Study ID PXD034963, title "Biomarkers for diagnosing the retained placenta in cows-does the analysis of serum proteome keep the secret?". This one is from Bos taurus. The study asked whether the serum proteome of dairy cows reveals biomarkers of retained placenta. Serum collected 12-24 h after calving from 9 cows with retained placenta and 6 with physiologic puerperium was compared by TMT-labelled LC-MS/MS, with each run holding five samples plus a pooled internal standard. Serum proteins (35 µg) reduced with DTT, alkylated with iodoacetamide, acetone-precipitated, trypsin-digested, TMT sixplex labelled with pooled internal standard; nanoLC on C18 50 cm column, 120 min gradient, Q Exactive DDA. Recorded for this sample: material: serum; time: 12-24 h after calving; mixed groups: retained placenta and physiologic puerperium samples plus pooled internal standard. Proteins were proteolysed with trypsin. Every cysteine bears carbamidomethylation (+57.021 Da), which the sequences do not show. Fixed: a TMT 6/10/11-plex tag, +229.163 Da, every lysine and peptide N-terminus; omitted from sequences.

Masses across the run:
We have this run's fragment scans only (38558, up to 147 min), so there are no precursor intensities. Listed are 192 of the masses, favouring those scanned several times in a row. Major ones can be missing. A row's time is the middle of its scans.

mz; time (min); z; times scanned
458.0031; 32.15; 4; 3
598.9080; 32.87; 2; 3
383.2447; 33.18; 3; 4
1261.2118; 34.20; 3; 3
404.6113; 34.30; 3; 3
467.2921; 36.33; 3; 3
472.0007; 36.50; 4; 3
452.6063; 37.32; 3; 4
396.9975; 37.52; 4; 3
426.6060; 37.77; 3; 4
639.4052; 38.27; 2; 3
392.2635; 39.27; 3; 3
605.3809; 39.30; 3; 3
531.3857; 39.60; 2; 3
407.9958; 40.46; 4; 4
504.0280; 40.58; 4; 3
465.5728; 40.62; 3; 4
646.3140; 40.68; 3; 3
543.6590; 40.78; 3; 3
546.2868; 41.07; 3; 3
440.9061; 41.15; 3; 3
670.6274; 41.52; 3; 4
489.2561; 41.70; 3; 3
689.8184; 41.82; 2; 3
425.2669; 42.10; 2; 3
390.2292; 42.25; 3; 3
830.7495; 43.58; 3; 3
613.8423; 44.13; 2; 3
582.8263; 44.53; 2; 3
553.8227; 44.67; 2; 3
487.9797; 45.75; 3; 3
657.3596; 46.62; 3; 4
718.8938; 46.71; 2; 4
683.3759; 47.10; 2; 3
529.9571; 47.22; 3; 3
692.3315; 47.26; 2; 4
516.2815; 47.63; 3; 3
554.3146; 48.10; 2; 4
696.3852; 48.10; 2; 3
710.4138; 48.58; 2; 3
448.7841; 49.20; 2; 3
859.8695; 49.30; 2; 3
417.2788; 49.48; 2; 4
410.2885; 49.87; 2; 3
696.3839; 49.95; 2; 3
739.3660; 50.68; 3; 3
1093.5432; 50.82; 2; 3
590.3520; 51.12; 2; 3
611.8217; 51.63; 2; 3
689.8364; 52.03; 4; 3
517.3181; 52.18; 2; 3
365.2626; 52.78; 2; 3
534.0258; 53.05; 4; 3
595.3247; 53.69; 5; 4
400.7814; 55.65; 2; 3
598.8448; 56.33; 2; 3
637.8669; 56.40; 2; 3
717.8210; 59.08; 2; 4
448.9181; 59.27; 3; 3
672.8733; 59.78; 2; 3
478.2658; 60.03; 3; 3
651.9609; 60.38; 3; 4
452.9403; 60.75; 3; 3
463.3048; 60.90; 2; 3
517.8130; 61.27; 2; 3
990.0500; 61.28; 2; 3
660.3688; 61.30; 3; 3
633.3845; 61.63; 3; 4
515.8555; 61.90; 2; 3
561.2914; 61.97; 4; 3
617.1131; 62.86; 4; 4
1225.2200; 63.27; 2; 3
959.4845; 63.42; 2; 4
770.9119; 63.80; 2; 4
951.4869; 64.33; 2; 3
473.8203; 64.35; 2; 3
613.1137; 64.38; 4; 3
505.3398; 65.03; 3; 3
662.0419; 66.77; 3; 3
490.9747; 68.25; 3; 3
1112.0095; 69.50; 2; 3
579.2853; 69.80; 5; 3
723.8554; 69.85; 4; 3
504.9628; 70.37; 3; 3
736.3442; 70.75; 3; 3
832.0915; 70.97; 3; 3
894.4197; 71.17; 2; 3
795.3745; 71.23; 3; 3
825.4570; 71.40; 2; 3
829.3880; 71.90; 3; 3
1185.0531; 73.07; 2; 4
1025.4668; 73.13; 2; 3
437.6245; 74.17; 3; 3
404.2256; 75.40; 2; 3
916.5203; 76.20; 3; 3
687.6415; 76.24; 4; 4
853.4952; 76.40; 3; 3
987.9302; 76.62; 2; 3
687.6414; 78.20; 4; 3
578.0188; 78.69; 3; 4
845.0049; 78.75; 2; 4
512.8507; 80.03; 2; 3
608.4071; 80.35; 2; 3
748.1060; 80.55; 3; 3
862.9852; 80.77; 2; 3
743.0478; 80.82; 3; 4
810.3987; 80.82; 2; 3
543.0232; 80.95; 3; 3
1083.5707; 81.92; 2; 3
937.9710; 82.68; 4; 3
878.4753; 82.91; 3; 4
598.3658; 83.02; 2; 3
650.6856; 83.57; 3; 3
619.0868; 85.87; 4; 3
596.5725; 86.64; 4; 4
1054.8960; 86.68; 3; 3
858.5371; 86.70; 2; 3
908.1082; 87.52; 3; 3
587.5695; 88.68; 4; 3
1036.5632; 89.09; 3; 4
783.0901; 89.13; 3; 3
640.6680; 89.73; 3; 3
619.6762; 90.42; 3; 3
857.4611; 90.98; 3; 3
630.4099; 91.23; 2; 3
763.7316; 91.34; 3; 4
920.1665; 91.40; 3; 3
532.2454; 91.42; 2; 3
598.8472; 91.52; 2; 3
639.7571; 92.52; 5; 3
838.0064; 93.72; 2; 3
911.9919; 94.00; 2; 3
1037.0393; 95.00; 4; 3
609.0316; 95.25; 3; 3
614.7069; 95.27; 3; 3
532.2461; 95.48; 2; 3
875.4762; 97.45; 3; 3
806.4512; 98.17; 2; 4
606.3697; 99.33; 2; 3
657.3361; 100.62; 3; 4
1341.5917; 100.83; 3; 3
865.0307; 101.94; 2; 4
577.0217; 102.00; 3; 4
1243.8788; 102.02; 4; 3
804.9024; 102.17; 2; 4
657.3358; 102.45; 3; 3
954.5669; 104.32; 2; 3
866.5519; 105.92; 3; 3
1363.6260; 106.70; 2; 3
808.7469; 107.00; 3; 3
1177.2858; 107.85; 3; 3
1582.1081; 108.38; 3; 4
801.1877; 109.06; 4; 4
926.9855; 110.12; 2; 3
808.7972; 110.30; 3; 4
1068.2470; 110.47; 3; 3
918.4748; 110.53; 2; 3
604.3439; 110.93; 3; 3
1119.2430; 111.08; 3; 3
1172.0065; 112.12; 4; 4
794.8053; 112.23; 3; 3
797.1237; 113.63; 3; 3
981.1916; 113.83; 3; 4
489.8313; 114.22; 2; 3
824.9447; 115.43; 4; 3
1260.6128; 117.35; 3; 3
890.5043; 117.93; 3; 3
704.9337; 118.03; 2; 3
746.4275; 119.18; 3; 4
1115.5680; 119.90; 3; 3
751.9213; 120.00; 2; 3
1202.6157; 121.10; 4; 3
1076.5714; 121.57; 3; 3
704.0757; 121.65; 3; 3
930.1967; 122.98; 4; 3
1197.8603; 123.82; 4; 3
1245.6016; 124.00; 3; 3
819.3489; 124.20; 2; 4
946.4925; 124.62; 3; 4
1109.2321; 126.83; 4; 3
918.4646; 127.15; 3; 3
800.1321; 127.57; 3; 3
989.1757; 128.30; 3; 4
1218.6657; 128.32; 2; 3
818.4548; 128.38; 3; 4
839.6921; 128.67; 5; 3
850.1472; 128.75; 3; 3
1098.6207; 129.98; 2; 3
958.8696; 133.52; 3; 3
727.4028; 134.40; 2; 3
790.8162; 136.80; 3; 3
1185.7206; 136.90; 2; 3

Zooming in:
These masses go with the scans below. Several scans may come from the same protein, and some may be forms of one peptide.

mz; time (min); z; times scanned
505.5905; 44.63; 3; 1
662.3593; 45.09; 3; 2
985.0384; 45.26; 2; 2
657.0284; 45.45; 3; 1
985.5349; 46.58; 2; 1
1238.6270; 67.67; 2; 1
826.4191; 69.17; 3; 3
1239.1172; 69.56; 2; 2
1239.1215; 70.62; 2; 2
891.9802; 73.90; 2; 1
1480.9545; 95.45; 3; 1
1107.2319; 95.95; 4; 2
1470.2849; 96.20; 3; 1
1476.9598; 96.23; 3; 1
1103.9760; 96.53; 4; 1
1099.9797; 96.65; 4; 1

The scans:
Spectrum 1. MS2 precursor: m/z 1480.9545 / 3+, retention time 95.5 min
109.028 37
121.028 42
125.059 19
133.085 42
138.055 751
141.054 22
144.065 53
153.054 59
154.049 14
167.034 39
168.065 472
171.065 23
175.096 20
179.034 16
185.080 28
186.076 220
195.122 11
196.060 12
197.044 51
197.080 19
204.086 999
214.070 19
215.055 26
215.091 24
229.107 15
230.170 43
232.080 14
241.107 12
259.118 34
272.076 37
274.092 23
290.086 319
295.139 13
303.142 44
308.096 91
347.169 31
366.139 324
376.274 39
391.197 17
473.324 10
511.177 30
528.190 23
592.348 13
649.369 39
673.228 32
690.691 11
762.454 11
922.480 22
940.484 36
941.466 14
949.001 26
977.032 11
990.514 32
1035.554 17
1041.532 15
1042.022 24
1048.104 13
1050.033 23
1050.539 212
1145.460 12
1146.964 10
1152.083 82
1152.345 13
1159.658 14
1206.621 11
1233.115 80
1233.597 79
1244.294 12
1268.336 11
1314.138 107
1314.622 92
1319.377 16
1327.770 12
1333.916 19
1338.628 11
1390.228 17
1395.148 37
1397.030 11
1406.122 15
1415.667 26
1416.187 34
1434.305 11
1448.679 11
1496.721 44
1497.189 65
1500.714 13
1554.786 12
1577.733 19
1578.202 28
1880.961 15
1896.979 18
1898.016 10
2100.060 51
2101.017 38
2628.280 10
Rank 1: N[Glycan:HexNAc4Hex5NeuGc3]SSLCALCIGSEK (prob. 90%)
Peak annotations:
376.274	y1
592.348	y3
649.369	y4
762.454	y5
922.480	y6
138.055	HexNAc fragment
144.065	HexNAc fragment
168.065	HexNAc-2H2O
186.076	HexNAc-H2O
204.086	HexNAc
290.086	NeuGc-H2O
308.096	NeuGc
366.139	HexHexNAc
528.190	Hex2HexNAc
949.001	Y0++
1050.539	Y1++
1152.083	Y2++
1314.138	Y4++
1395.148	Y5++
1896.979	Y0
2100.060	Y1
230.170	intact tag

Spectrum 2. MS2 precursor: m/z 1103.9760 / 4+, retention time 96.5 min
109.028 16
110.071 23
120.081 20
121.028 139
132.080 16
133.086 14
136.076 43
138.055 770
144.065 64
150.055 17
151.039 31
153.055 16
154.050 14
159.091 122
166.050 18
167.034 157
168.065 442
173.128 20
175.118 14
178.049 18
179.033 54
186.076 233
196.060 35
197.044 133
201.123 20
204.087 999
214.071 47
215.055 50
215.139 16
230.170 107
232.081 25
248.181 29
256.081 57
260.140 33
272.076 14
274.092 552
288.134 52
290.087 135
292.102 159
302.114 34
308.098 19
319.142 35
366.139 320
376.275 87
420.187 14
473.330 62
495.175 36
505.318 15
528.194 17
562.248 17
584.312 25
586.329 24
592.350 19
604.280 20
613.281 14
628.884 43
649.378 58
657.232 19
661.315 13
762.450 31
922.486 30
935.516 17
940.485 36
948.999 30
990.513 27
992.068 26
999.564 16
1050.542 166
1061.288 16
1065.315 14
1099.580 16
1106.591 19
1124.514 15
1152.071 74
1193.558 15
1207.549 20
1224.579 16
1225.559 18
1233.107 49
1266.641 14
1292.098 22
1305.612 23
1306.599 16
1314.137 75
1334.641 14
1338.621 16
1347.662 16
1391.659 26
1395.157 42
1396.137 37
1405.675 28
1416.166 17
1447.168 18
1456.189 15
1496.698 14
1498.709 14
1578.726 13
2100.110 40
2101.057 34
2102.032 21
Rank 1: NSSLCALCIGSEK plus an N-glycan near 2515 Da; its composition is open, taking the precursor as the M+1 isotope peak (prob. 90%)
Peak annotations:
376.275	y1
505.318	y2
592.350	y3
649.378	y4
762.450	y5
922.486	y6
1106.591	y8
1266.641	y9
138.055	HexNAc fragment
144.065	HexNAc fragment
168.065	HexNAc-2H2O
186.076	HexNAc-H2O
204.087	HexNAc
366.139	HexHexNAc
528.194	Hex2HexNAc
948.999	Y0++
1050.542	Y1++
1152.071	Y2++
1233.107	Y3++
1314.137	Y4++
1395.157	Y5++
173.128	internal SL-CO
201.123	internal SL
230.170	intact tag

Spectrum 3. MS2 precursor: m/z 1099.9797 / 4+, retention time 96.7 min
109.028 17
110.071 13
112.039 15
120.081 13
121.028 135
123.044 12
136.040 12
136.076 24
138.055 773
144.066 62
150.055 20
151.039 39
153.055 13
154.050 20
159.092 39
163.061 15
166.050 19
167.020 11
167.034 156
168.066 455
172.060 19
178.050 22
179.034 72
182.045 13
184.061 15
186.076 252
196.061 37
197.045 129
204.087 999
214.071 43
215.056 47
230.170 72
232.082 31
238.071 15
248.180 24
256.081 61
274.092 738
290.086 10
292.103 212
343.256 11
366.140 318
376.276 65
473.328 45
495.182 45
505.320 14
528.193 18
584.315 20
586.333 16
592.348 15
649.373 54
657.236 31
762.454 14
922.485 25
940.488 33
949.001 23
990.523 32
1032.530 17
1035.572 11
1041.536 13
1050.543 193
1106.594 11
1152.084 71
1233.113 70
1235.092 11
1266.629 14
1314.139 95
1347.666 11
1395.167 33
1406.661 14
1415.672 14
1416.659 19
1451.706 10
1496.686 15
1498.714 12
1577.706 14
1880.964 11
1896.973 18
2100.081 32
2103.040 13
Rank 1: NSSLCALCIGSEK plus an N-glycan near 2499 Da; its composition is open, taking the precursor as the M+1 isotope peak (prob. 90%)
Peak annotations:
376.276	y1
505.320	y2
592.348	y3
649.373	y4
762.454	y5
922.485	y6
1035.572	y7
1106.594	y8
1266.629	y9
138.055	HexNAc fragment
144.066	HexNAc fragment
168.066	HexNAc-2H2O
186.076	HexNAc-H2O
204.087	HexNAc
366.140	HexHexNAc
528.193	Hex2HexNAc
949.001	Y0++
1050.543	Y1++
1152.084	Y2++
1233.113	Y3++
1314.139	Y4++
1395.167	Y5++
1896.973	Y0
2100.081	Y1
230.170	intact tag

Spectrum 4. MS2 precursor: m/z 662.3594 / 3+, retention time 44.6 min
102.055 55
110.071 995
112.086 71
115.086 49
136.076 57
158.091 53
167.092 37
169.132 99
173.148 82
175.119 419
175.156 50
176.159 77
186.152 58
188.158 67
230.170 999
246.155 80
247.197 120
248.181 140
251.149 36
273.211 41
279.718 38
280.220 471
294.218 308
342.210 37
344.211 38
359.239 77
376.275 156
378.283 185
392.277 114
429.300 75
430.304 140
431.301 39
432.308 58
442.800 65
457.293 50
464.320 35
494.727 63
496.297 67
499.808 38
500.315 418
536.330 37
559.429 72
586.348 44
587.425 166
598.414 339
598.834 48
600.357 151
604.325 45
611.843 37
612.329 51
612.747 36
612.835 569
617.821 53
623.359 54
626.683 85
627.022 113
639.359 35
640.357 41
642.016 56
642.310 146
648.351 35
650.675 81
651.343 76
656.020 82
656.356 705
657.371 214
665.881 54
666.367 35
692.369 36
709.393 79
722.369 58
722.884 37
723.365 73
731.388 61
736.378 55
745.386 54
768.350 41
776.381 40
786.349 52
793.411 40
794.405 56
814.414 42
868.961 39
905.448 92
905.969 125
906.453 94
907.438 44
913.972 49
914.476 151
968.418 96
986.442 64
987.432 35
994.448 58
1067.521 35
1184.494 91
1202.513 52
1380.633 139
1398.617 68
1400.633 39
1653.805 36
Rank 1: KPVTDAENCH[Oxidation]LAR (prob. 45%)
Peak annotations:
175.119	y1
246.155	y2
359.239	y3
986.442	y8
1202.513	y10
1398.617	y12
587.425	b1
294.218	b1++
392.277	b3++
442.800	b4++
500.315	b5++
600.357	b7++
657.371	b8++
905.969	b12++
158.091	y1-NH3
342.210	y3-NH3
968.418	y8-H2O
1184.494	y10-H2O
1380.633	y12-H2O
559.429	a1
656.356	prec-H2O+++
102.055	imm(E)
110.071	imm(H)
112.086	imm(R-NH3)
230.170	intact tag

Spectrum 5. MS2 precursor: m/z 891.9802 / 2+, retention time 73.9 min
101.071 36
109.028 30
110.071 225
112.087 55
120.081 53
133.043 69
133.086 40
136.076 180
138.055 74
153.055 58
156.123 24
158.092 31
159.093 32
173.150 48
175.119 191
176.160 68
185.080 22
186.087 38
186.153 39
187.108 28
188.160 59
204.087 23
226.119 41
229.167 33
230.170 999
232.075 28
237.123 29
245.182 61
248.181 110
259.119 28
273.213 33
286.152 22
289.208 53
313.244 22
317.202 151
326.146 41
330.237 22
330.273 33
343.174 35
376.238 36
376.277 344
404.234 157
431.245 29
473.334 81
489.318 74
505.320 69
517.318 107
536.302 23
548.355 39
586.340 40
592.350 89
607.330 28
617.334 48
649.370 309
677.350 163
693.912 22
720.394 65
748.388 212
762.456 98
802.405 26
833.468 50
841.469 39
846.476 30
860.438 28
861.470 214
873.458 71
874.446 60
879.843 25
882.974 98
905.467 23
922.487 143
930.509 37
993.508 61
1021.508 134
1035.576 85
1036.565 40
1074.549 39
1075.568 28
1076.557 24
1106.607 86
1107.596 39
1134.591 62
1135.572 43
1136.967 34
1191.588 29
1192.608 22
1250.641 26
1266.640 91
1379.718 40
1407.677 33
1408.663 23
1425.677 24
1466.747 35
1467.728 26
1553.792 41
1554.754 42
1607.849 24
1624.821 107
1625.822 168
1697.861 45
Rank 1: SSLCALCIGSEK (prob. 99%)
Peak annotations:
376.277	y1
505.320	y2
592.350	y3
649.370	y4
762.456	y5
922.487	y6
1035.576	y7
1106.607	y8
1266.640	y9
1379.718	y10
1466.747	y11
317.202	b1
404.234	b2
517.318	b3
677.350	b4
748.388	b5
861.470	b6
1021.508	b7
1134.591	b8
1191.588	b9
1407.677	b11
905.467	y6-NH3
289.208	a1
376.238	a2
489.318	a3
720.394	a5
993.508	a7
882.974	prec-H2O++
133.043	imm(C(cam))
230.170	intact tag

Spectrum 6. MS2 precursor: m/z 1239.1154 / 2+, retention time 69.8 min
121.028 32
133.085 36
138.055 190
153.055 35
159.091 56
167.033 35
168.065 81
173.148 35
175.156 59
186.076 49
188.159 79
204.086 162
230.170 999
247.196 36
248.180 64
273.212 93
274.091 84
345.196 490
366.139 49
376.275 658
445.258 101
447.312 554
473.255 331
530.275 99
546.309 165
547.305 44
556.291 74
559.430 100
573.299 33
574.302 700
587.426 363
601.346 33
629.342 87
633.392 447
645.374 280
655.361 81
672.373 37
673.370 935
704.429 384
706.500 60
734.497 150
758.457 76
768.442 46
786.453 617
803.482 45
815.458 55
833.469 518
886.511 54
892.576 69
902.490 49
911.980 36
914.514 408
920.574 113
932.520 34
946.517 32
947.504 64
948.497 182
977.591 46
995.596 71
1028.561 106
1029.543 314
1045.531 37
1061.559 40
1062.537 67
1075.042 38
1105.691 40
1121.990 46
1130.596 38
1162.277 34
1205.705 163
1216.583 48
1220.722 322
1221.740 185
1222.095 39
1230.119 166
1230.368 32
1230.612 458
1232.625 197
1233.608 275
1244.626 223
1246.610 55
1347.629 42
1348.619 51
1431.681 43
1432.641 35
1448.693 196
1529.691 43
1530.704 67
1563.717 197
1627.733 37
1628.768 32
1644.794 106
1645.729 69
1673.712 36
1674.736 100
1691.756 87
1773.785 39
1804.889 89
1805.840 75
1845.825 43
Rank 1: DQTVIQNTDGNNN[Deamidated]EAWAK (prob. 85%); else DQTVIQNTDGNN[Deamidated]NEAWAK (prob. 10%)
The doubt is over which residue is modified.
Peak annotations, taking the likeliest candidate:
376.275	y1
447.312	y2
633.392	y3
704.429	y4
833.469	y5
948.497	y6
1062.537	y7
1233.608	y9
1348.619	y10
1563.717	y12
345.196	b1
473.255	b2
574.302	b3
673.370	b4
786.453	b5
914.514	b6
1028.561	b7
1244.626	b9
815.458	y5-H2O
1216.583	y9-NH3
1431.681	y11-H2O
1432.641	y11-NH3
1674.736	y13-NH3
556.291	b3-H2O
655.361	b4-H2O
768.442	b5-H2O
1627.733	b13-NH3
445.258	a2
546.309	a3
645.374	a4
758.457	a5
886.511	a6
1230.119	prec-H2O++
1230.612	prec-NH3++
159.091	imm(W)
230.170	intact tag

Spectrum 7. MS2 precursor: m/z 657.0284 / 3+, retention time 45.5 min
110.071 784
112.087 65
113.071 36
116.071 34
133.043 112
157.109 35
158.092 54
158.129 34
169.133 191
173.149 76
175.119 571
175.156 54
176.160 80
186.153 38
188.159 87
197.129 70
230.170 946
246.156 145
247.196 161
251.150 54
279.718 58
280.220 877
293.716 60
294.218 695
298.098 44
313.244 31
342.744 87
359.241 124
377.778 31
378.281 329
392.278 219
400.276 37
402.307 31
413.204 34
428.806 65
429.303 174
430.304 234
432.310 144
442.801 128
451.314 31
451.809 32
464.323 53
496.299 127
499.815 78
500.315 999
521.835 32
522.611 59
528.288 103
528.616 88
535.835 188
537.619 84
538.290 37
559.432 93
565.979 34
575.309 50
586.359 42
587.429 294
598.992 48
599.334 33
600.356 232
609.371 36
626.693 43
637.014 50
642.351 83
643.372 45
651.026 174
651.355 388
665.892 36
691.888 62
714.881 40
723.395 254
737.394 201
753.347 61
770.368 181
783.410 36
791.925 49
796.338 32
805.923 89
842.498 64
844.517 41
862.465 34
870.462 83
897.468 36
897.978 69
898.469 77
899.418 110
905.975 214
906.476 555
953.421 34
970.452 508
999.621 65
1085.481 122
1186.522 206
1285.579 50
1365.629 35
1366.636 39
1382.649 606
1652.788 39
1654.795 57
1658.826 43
Rank 1: KPVTDAENCHLAR (prob. 99%)
Peak annotations:
175.119	y1
246.156	y2
359.241	y3
496.299	y4
770.368	y6
899.418	y7
970.452	y8
1085.481	y9
1186.522	y10
1382.649	y12
587.429	b1
294.218	b1++
342.744	b2++
392.278	b3++
442.801	b4++
999.621	b5
500.315	b5++
535.835	b6++
600.356	b7++
737.394	b9++
805.923	b10++
862.465	b11++
897.978	b12++
157.109	y1-H2O
158.092	y1-NH3
753.347	y6-NH3
953.421	y8-NH3
1365.629	y12-NH3
559.432	a1
651.026	prec-H2O+++
651.355	prec-NH3+++
169.133	internal PV-CO
197.129	internal PV
251.150	internal HL
298.098	internal CH
413.204	internal PVTD
110.071	imm(H)
112.087	imm(R-NH3)
133.043	imm(C(cam))
230.170	intact tag
1366.636	y12-NH3 M+1

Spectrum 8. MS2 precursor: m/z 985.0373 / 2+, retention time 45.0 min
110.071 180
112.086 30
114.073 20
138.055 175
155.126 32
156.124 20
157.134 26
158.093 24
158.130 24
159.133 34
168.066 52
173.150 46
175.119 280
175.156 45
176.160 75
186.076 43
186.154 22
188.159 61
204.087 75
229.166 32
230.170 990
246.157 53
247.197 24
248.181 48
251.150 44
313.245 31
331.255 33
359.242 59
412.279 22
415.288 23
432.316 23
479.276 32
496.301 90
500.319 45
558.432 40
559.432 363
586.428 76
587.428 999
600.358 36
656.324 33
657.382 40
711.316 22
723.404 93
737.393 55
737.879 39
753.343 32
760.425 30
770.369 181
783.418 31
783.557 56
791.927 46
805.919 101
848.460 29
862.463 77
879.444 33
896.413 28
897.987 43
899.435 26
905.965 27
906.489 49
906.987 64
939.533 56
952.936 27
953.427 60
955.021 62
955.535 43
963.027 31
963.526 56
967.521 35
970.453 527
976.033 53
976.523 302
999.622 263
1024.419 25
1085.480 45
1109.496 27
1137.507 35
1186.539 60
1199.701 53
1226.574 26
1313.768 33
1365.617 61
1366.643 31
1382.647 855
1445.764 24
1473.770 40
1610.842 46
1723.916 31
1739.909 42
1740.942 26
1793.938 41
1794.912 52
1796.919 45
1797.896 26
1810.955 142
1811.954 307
The same neutral mass as scan 7, in a different charge state and at about the same time. The peaks in common include that scan's y2, y3, y4, y6, y8, y9, y10 and y12.
Rank 1: KPVTDAENCHLAR (prob. 99%)
Peak annotations:
175.119	y1
246.157	y2
359.242	y3
496.301	y4
656.324	y5
770.369	y6
970.453	y8
1085.480	y9
1186.539	y10
1382.647	y12
587.428	b1
783.557	b3
999.622	b5
1199.701	b7
600.358	b7++
1313.768	b8
657.382	b8++
1473.770	b9
737.393	b9++
1610.842	b10
805.919	b10++
1723.916	b11
862.463	b11++
897.987	b12++
158.093	y1-NH3
479.276	y4-NH3
753.343	y6-NH3
953.427	y8-NH3
1365.617	y12-NH3
559.432	a1
976.033	prec-H2O++
976.523	prec-NH3++
251.150	internal HL
110.071	imm(H)
112.086	imm(R-NH3)
230.170	intact tag

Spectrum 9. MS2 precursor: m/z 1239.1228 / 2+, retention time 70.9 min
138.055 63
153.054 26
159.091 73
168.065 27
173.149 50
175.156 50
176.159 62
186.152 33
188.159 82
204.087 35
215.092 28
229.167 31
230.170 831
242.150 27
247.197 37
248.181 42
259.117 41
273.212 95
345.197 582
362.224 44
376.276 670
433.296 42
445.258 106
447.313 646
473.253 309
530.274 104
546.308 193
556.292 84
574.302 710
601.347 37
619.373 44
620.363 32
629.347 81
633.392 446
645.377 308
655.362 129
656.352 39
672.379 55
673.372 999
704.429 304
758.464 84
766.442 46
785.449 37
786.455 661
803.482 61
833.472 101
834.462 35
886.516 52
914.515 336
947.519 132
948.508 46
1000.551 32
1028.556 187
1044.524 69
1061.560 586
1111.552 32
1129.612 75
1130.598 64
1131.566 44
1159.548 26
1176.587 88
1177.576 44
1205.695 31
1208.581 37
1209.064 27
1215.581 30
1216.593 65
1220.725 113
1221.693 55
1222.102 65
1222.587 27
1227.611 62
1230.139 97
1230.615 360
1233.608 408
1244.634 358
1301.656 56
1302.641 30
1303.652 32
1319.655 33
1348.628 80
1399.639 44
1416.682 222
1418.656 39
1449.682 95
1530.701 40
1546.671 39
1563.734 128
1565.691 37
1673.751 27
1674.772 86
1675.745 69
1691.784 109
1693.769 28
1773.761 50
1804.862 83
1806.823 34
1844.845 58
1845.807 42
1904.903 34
The same precursor as scan 6. A modification may sit on another residue here, which would move the fragments between the two sites. Recurring here: that scan's y1, y2, y3, y4, y5, y9, y10 and y12.
Rank 1: DQTVIQNTDGN[Deamidated]NNEAWAK (prob. 99%)
Peak annotations:
376.276	y1
447.313	y2
633.392	y3
704.429	y4
833.472	y5
947.519	y6
1061.560	y7
1176.587	y8
1233.608	y9
1348.628	y10
1449.682	y11
1563.734	y12
1691.784	y13
1804.862	y14
345.197	b1
473.253	b2
574.302	b3
673.372	b4
786.455	b5
914.515	b6
1028.556	b7
1129.612	b8
1244.634	b9
1301.656	b10
1416.682	b11
1844.845	b15
1044.524	y7-NH3
1159.548	y8-NH3
556.292	b3-H2O
655.362	b4-H2O
656.352	b4-NH3
1227.611	b9-NH3
445.258	a2
546.308	a3
645.377	a4
758.464	a5
886.516	a6
1230.615	prec-NH3++
242.150	internal IQ
159.091	imm(W)
230.170	intact tag

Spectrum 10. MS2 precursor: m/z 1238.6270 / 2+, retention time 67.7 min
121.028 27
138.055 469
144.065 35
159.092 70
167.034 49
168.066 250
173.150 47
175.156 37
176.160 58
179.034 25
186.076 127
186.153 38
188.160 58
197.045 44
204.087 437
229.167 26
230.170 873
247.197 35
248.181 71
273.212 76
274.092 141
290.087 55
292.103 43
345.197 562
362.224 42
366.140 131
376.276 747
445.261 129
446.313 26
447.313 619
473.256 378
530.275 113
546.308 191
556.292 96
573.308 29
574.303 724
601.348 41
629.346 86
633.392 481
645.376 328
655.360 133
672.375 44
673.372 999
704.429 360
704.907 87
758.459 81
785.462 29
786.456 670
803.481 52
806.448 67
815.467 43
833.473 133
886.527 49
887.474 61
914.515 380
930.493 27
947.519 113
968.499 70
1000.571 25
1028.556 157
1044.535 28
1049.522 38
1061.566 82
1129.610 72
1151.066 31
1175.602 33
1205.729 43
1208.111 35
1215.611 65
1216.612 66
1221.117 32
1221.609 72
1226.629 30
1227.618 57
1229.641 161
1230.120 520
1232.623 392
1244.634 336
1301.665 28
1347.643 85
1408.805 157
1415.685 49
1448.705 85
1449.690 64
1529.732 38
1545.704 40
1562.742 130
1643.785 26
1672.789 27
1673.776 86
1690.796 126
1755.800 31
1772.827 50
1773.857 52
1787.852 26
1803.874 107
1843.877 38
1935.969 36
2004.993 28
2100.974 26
Against scan 6, the neutral mass is about 0.98 Da lighter. Shared peaks include scan 6's b6, b7, b9, y1, y2, y3, y4 and y5. Moved by the same mass: scan 6's y6 to 947.519, y7 to 1061.566, y9 to 1232.623, y10 to 1347.643, y12 to 1562.742.
Rank 1: DQTVIQNTDGNNNEAWAK (prob. 99%)
Peak annotations:
376.276	y1
447.313	y2
633.392	y3
704.429	y4
833.473	y5
947.519	y6
1061.566	y7
1175.602	y8
1232.623	y9
1347.643	y10
1448.705	y11
1562.742	y12
1690.796	y13
1803.874	y14
345.197	b1
473.256	b2
574.303	b3
673.372	b4
786.456	b5
914.515	b6
1028.556	b7
1129.610	b8
1244.634	b9
1301.665	b10
1415.685	b11
1529.732	b12
1643.785	b13
1772.827	b14
1843.877	b15
2100.974	b17
815.467	y5-H2O
930.493	y6-NH3
1044.535	y7-NH3
1545.704	y12-NH3
1672.789	y13-H2O
1673.776	y13-NH3
556.292	b3-H2O
655.360	b4-H2O
1226.629	b9-H2O
1755.800	b14-NH3
445.261	a2
546.308	a3
645.376	a4
758.459	a5
1230.120	prec-NH3++
159.092	imm(W)
230.170	intact tag

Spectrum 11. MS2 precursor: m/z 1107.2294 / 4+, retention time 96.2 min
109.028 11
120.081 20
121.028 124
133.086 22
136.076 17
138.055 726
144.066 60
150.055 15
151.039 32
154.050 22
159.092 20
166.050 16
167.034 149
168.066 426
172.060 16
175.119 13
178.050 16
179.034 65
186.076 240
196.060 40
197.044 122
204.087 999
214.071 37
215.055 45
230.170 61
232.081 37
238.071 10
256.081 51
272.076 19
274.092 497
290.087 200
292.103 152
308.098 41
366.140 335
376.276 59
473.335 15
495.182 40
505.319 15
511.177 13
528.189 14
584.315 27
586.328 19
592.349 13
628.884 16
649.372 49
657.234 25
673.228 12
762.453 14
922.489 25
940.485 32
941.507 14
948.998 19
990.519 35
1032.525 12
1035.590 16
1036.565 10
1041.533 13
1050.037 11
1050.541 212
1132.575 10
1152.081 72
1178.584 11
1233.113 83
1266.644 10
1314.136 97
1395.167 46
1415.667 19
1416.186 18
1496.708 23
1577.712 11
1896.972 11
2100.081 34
Rank 1: NSSLCALCIGSEK with an N-glycan of about 2529 Da, composition not settled (prob. 90%)
Peak annotations:
376.276	y1
505.319	y2
592.349	y3
649.372	y4
762.453	y5
922.489	y6
1266.644	y9
138.055	HexNAc fragment
144.066	HexNAc fragment
168.066	HexNAc-2H2O
186.076	HexNAc-H2O
204.087	HexNAc
274.092	NeuAc-H2O
292.103	NeuAc
366.140	HexHexNAc
528.189	Hex2HexNAc
657.234	HexHexNAcNeuAc
948.998	Y0++
1050.541	Y1++
1152.081	Y2++
1233.113	Y3++
1314.136	Y4++
1395.167	Y5++
1896.972	Y0
2100.081	Y1
230.170	intact tag

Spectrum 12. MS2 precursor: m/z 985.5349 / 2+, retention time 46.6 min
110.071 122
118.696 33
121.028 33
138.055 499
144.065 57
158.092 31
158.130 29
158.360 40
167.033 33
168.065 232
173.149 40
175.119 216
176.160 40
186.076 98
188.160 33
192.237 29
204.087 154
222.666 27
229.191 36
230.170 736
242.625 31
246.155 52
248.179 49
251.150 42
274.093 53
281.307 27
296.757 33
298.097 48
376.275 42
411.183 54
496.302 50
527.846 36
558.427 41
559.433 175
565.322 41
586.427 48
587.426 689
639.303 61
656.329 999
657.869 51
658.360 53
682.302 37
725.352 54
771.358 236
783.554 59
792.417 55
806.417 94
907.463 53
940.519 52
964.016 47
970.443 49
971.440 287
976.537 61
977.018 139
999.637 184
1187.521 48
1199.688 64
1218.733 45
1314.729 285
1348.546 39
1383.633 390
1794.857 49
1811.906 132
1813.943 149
Compared with scan 7, this peptide measures about 0.99 Da heavier. Shared peaks include that scan's b1, b5, y1, y2 and y4. Moved by the same mass, divided by the ion's charge: that scan's b10++ to 806.417, y6 to 771.358, y8 to 971.440, y10 to 1187.521, y12 to 1383.633.
Rank 1: KPVTDAEN[Deamidated]CHLAR (prob. 99%)
Peak annotations:
175.119	y1
246.155	y2
496.302	y4
656.329	y5
771.358	y6
971.440	y8
1187.521	y10
1383.633	y12
587.426	b1
783.554	b3
999.637	b5
1199.688	b7
1314.729	b8
657.869	b8++
806.417	b10++
158.092	y1-NH3
639.303	y5-NH3
559.433	a1
976.537	prec-H2O++
977.018	prec-NH3++
251.150	internal HL
298.097	internal CH
411.183	internal CHL
110.071	imm(H)
230.170	intact tag

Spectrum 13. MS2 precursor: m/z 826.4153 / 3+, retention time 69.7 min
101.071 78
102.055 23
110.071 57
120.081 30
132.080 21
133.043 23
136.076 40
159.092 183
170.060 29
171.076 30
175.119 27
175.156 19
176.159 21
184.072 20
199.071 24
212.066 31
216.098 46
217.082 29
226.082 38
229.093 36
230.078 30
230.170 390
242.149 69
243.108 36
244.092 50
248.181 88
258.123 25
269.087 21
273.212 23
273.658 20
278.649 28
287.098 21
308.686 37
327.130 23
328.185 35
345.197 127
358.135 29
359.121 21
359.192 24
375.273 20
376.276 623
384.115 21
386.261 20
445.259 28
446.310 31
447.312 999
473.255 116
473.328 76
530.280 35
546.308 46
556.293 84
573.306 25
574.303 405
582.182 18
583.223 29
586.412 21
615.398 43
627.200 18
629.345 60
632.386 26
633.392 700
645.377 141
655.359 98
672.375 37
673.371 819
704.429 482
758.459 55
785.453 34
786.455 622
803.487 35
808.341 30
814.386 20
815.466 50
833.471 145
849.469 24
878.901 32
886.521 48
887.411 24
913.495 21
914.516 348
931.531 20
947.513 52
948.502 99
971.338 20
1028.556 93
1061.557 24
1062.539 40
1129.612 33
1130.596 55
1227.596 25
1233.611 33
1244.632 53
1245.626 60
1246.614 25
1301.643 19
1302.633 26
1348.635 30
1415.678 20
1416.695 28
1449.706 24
Rank 1: DQTVIQNTDGNNN[Deamidated]EAWAK (prob. 40%); else DQTVIQNTDGNN[Deamidated]NEAWAK (prob. 35%); else DQTVIQNTDGN[Deamidated]NNEAWAK (prob. 25%)
The doubt is over which residue is modified.
Peak annotations, taking the likeliest candidate:
376.276	y1
447.312	y2
633.392	y3
704.429	y4
833.471	y5
948.502	y6
1062.539	y7
1233.611	y9
1348.635	y10
345.197	b1
473.255	b2
574.303	b3
673.371	b4
786.455	b5
914.516	b6
1028.556	b7
1129.612	b8
1244.632	b9
1301.643	b10
308.686	y3-NH3++
815.466	y5-H2O
556.293	b3-H2O
655.359	b4-H2O
1227.596	b9-NH3
445.259	a2
546.308	a3
645.377	a4
758.459	a5
886.521	a6
199.071	internal TD-H2O
216.098	internal NT
217.082	internal TD
229.093	internal NN
230.078	internal NN[Deamidated]
242.149	internal IQ
243.108	internal QN
258.123	internal AW
287.098	internal DGN
359.121	internal NN[Deamidated]E
101.071	imm(Q)
102.055	imm(E)
159.092	imm(W)
230.170	intact tag
1245.626	b9 M+1

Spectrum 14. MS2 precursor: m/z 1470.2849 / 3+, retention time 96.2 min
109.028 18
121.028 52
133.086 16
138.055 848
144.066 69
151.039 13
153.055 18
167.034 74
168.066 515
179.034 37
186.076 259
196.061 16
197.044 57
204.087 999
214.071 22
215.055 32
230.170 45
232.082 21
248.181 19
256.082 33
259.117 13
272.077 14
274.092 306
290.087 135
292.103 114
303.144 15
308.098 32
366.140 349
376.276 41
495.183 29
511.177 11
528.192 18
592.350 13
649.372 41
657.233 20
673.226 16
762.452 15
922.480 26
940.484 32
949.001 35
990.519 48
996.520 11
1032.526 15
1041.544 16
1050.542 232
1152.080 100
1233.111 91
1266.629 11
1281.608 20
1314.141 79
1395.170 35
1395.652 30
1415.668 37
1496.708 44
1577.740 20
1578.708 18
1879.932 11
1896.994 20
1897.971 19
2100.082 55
Rank 1: N[Glycan:HexNAc4Hex5NeuAc2NeuGc1]SSLCALCIGSEK (prob. 90%)
Peak annotations:
376.276	y1
592.350	y3
649.372	y4
762.452	y5
922.480	y6
1266.629	y9
138.055	HexNAc fragment
144.066	HexNAc fragment
168.066	HexNAc-2H2O
186.076	HexNAc-H2O
204.087	HexNAc
274.092	NeuAc-H2O
290.087	NeuGc-H2O
292.103	NeuAc
308.098	NeuGc
366.140	HexHexNAc
528.192	Hex2HexNAc
657.233	HexHexNAcNeuAc
949.001	Y0++
1050.542	Y1++
1152.080	Y2++
1233.111	Y3++
1314.141	Y4++
1395.170	Y5++
1896.994	Y0
2100.082	Y1
230.170	intact tag

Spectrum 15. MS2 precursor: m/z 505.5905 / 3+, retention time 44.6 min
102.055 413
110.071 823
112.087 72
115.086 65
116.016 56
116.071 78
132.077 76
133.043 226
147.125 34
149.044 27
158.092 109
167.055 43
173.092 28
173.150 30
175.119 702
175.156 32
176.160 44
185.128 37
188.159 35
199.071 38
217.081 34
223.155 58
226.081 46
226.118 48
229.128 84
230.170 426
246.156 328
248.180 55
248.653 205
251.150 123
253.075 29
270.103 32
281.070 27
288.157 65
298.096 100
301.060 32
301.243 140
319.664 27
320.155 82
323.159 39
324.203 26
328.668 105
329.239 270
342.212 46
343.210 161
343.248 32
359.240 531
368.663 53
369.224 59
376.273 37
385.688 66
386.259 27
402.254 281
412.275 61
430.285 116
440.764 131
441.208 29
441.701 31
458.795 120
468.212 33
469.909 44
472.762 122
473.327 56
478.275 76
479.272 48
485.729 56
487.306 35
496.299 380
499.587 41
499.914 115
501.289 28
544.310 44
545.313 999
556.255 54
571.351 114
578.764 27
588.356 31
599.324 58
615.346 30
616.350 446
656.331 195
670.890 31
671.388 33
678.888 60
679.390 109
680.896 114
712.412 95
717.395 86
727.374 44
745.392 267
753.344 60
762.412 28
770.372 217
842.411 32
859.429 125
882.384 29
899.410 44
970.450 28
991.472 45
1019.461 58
Compared with scan 8, this peptide measures about 454.31 Da lighter. Recurring here: that scan's y1, y2, y3, y4, y5, y6 and y8. Shifted by that mass, divided by the ion's charge: that scan's b3 to 329.239 (b1 here), b5 to 545.313 (b3 here), b7 to 745.392 (b5 here), b9 to 1019.461 (b7 here), b10++ to 578.764 (b8++ here).
Rank 1: VTDAENCHLAR (prob. 99%)
Peak annotations:
175.119	y1
246.156	y2
359.240	y3
496.299	y4
248.653	y4++
656.331	y5
328.668	y5++
770.372	y6
385.688	y6++
899.410	y7
970.450	y8
485.729	y8++
329.239	b1
430.285	b2
545.313	b3
616.350	b4
745.392	b5
859.429	b6
1019.461	b7
578.764	b8++
158.092	y1-NH3
229.128	y2-NH3
342.212	y3-NH3
479.272	y4-NH3
320.155	y5-NH3++
753.344	y6-NH3
882.384	y7-NH3
441.208	y7-H2O++
441.701	y7-NH3++
412.275	b2-H2O
727.374	b5-H2O
842.411	b6-NH3
301.243	a1
588.356	a4
717.395	a5
991.472	a7
499.587	prec-H2O+++
499.914	prec-NH3+++
185.128	internal LA
199.071	internal TD-H2O
217.081	internal TD
223.155	internal HL-CO
251.150	internal HL
270.103	internal CH-CO
298.096	internal CH
102.055	imm(E)
110.071	imm(H)
112.087	imm(R-NH3)
133.043	imm(C(cam))
230.170	intact tag

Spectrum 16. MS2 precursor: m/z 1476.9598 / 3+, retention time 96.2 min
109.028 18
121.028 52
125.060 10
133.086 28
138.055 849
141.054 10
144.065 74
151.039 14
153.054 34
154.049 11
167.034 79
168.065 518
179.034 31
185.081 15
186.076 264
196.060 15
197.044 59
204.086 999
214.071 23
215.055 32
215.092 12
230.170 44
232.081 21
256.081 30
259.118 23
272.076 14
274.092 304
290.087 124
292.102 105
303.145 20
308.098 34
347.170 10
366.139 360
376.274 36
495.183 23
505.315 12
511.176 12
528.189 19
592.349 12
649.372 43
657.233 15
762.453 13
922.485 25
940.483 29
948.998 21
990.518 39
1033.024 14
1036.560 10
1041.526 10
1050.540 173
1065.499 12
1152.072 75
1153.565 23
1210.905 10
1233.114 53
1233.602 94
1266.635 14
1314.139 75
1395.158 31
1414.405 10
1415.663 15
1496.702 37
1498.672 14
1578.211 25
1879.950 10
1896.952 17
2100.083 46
Rank 1: NSSLCALCIGSEK carrying about 2530 Da of N-glycan of unsettled composition, taking the precursor as the M+2 isotope peak (prob. 90%)
Peak annotations:
376.274	y1
505.315	y2
592.349	y3
649.372	y4
762.453	y5
922.485	y6
1266.635	y9
138.055	HexNAc fragment
144.065	HexNAc fragment
168.065	HexNAc-2H2O
186.076	HexNAc-H2O
204.086	HexNAc
274.092	NeuAc-H2O
292.102	NeuAc
366.139	HexHexNAc
528.189	Hex2HexNAc
657.233	HexHexNAcNeuAc
948.998	Y0++
1050.540	Y1++
1152.072	Y2++
1314.139	Y4++
1395.158	Y5++
2100.083	Y1
230.170	intact tag

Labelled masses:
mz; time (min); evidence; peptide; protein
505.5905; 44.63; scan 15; VTDAENCHLAR; TF
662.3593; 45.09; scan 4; KPVTDAENCH[Oxidation]LAR (only a guess); TF, if the peptide is right
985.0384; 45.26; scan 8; KPVTDAENCHLAR; TF
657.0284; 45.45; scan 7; KPVTDAENCHLAR; TF
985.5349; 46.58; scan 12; KPVTDAEN[Deamidated]CHLAR; TF
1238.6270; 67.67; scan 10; DQTVIQNTDGNNNEAWAK; TF
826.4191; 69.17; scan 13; DQTVIQNTDGNNN[Deamidated]EAWAK (site uncertain); TF
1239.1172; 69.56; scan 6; DQTVIQNTDGNNN[Deamidated]EAWAK (site uncertain); TF
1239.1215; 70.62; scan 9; DQTVIQNTDGN[Deamidated]NNEAWAK; TF
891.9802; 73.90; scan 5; SSLCALCIGSEK; TF
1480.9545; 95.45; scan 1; N[Glycan:HexNAc4Hex5NeuGc3]SSLCALCIGSEK; TF
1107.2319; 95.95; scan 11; NSSLCALCIGSEK, glycosylated (about 2529 Da of glycan, composition uncertain); TF
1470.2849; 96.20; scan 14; N[Glycan:HexNAc4Hex5NeuAc2NeuGc1]SSLCALCIGSEK; TF
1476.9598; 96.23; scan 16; NSSLCALCIGSEK carrying about 2530 Da of N-glycan of unsettled composition, taking the precursor as the M+2 isotope peak; TF
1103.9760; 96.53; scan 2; NSSLCALCIGSEK plus an N-glycan near 2515 Da; its composition is open, taking the precursor as the M+1 isotope peak; TF
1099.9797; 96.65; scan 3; NSSLCALCIGSEK with an N-glycan of about 2499 Da, composition not settled, taking the precursor as the M+1 isotope peak; TF

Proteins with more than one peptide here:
- Scans 1, 2, 3, 5, 6, 7, 8, 9, 10, 11, 12, 13, 14, 15 and 16: 5 peptides of Serotransferrin (TF, Q29443). These scans cover residues 514-526, 561-578 and 595-607 of its 704 residues. Scan 4 may belong here too.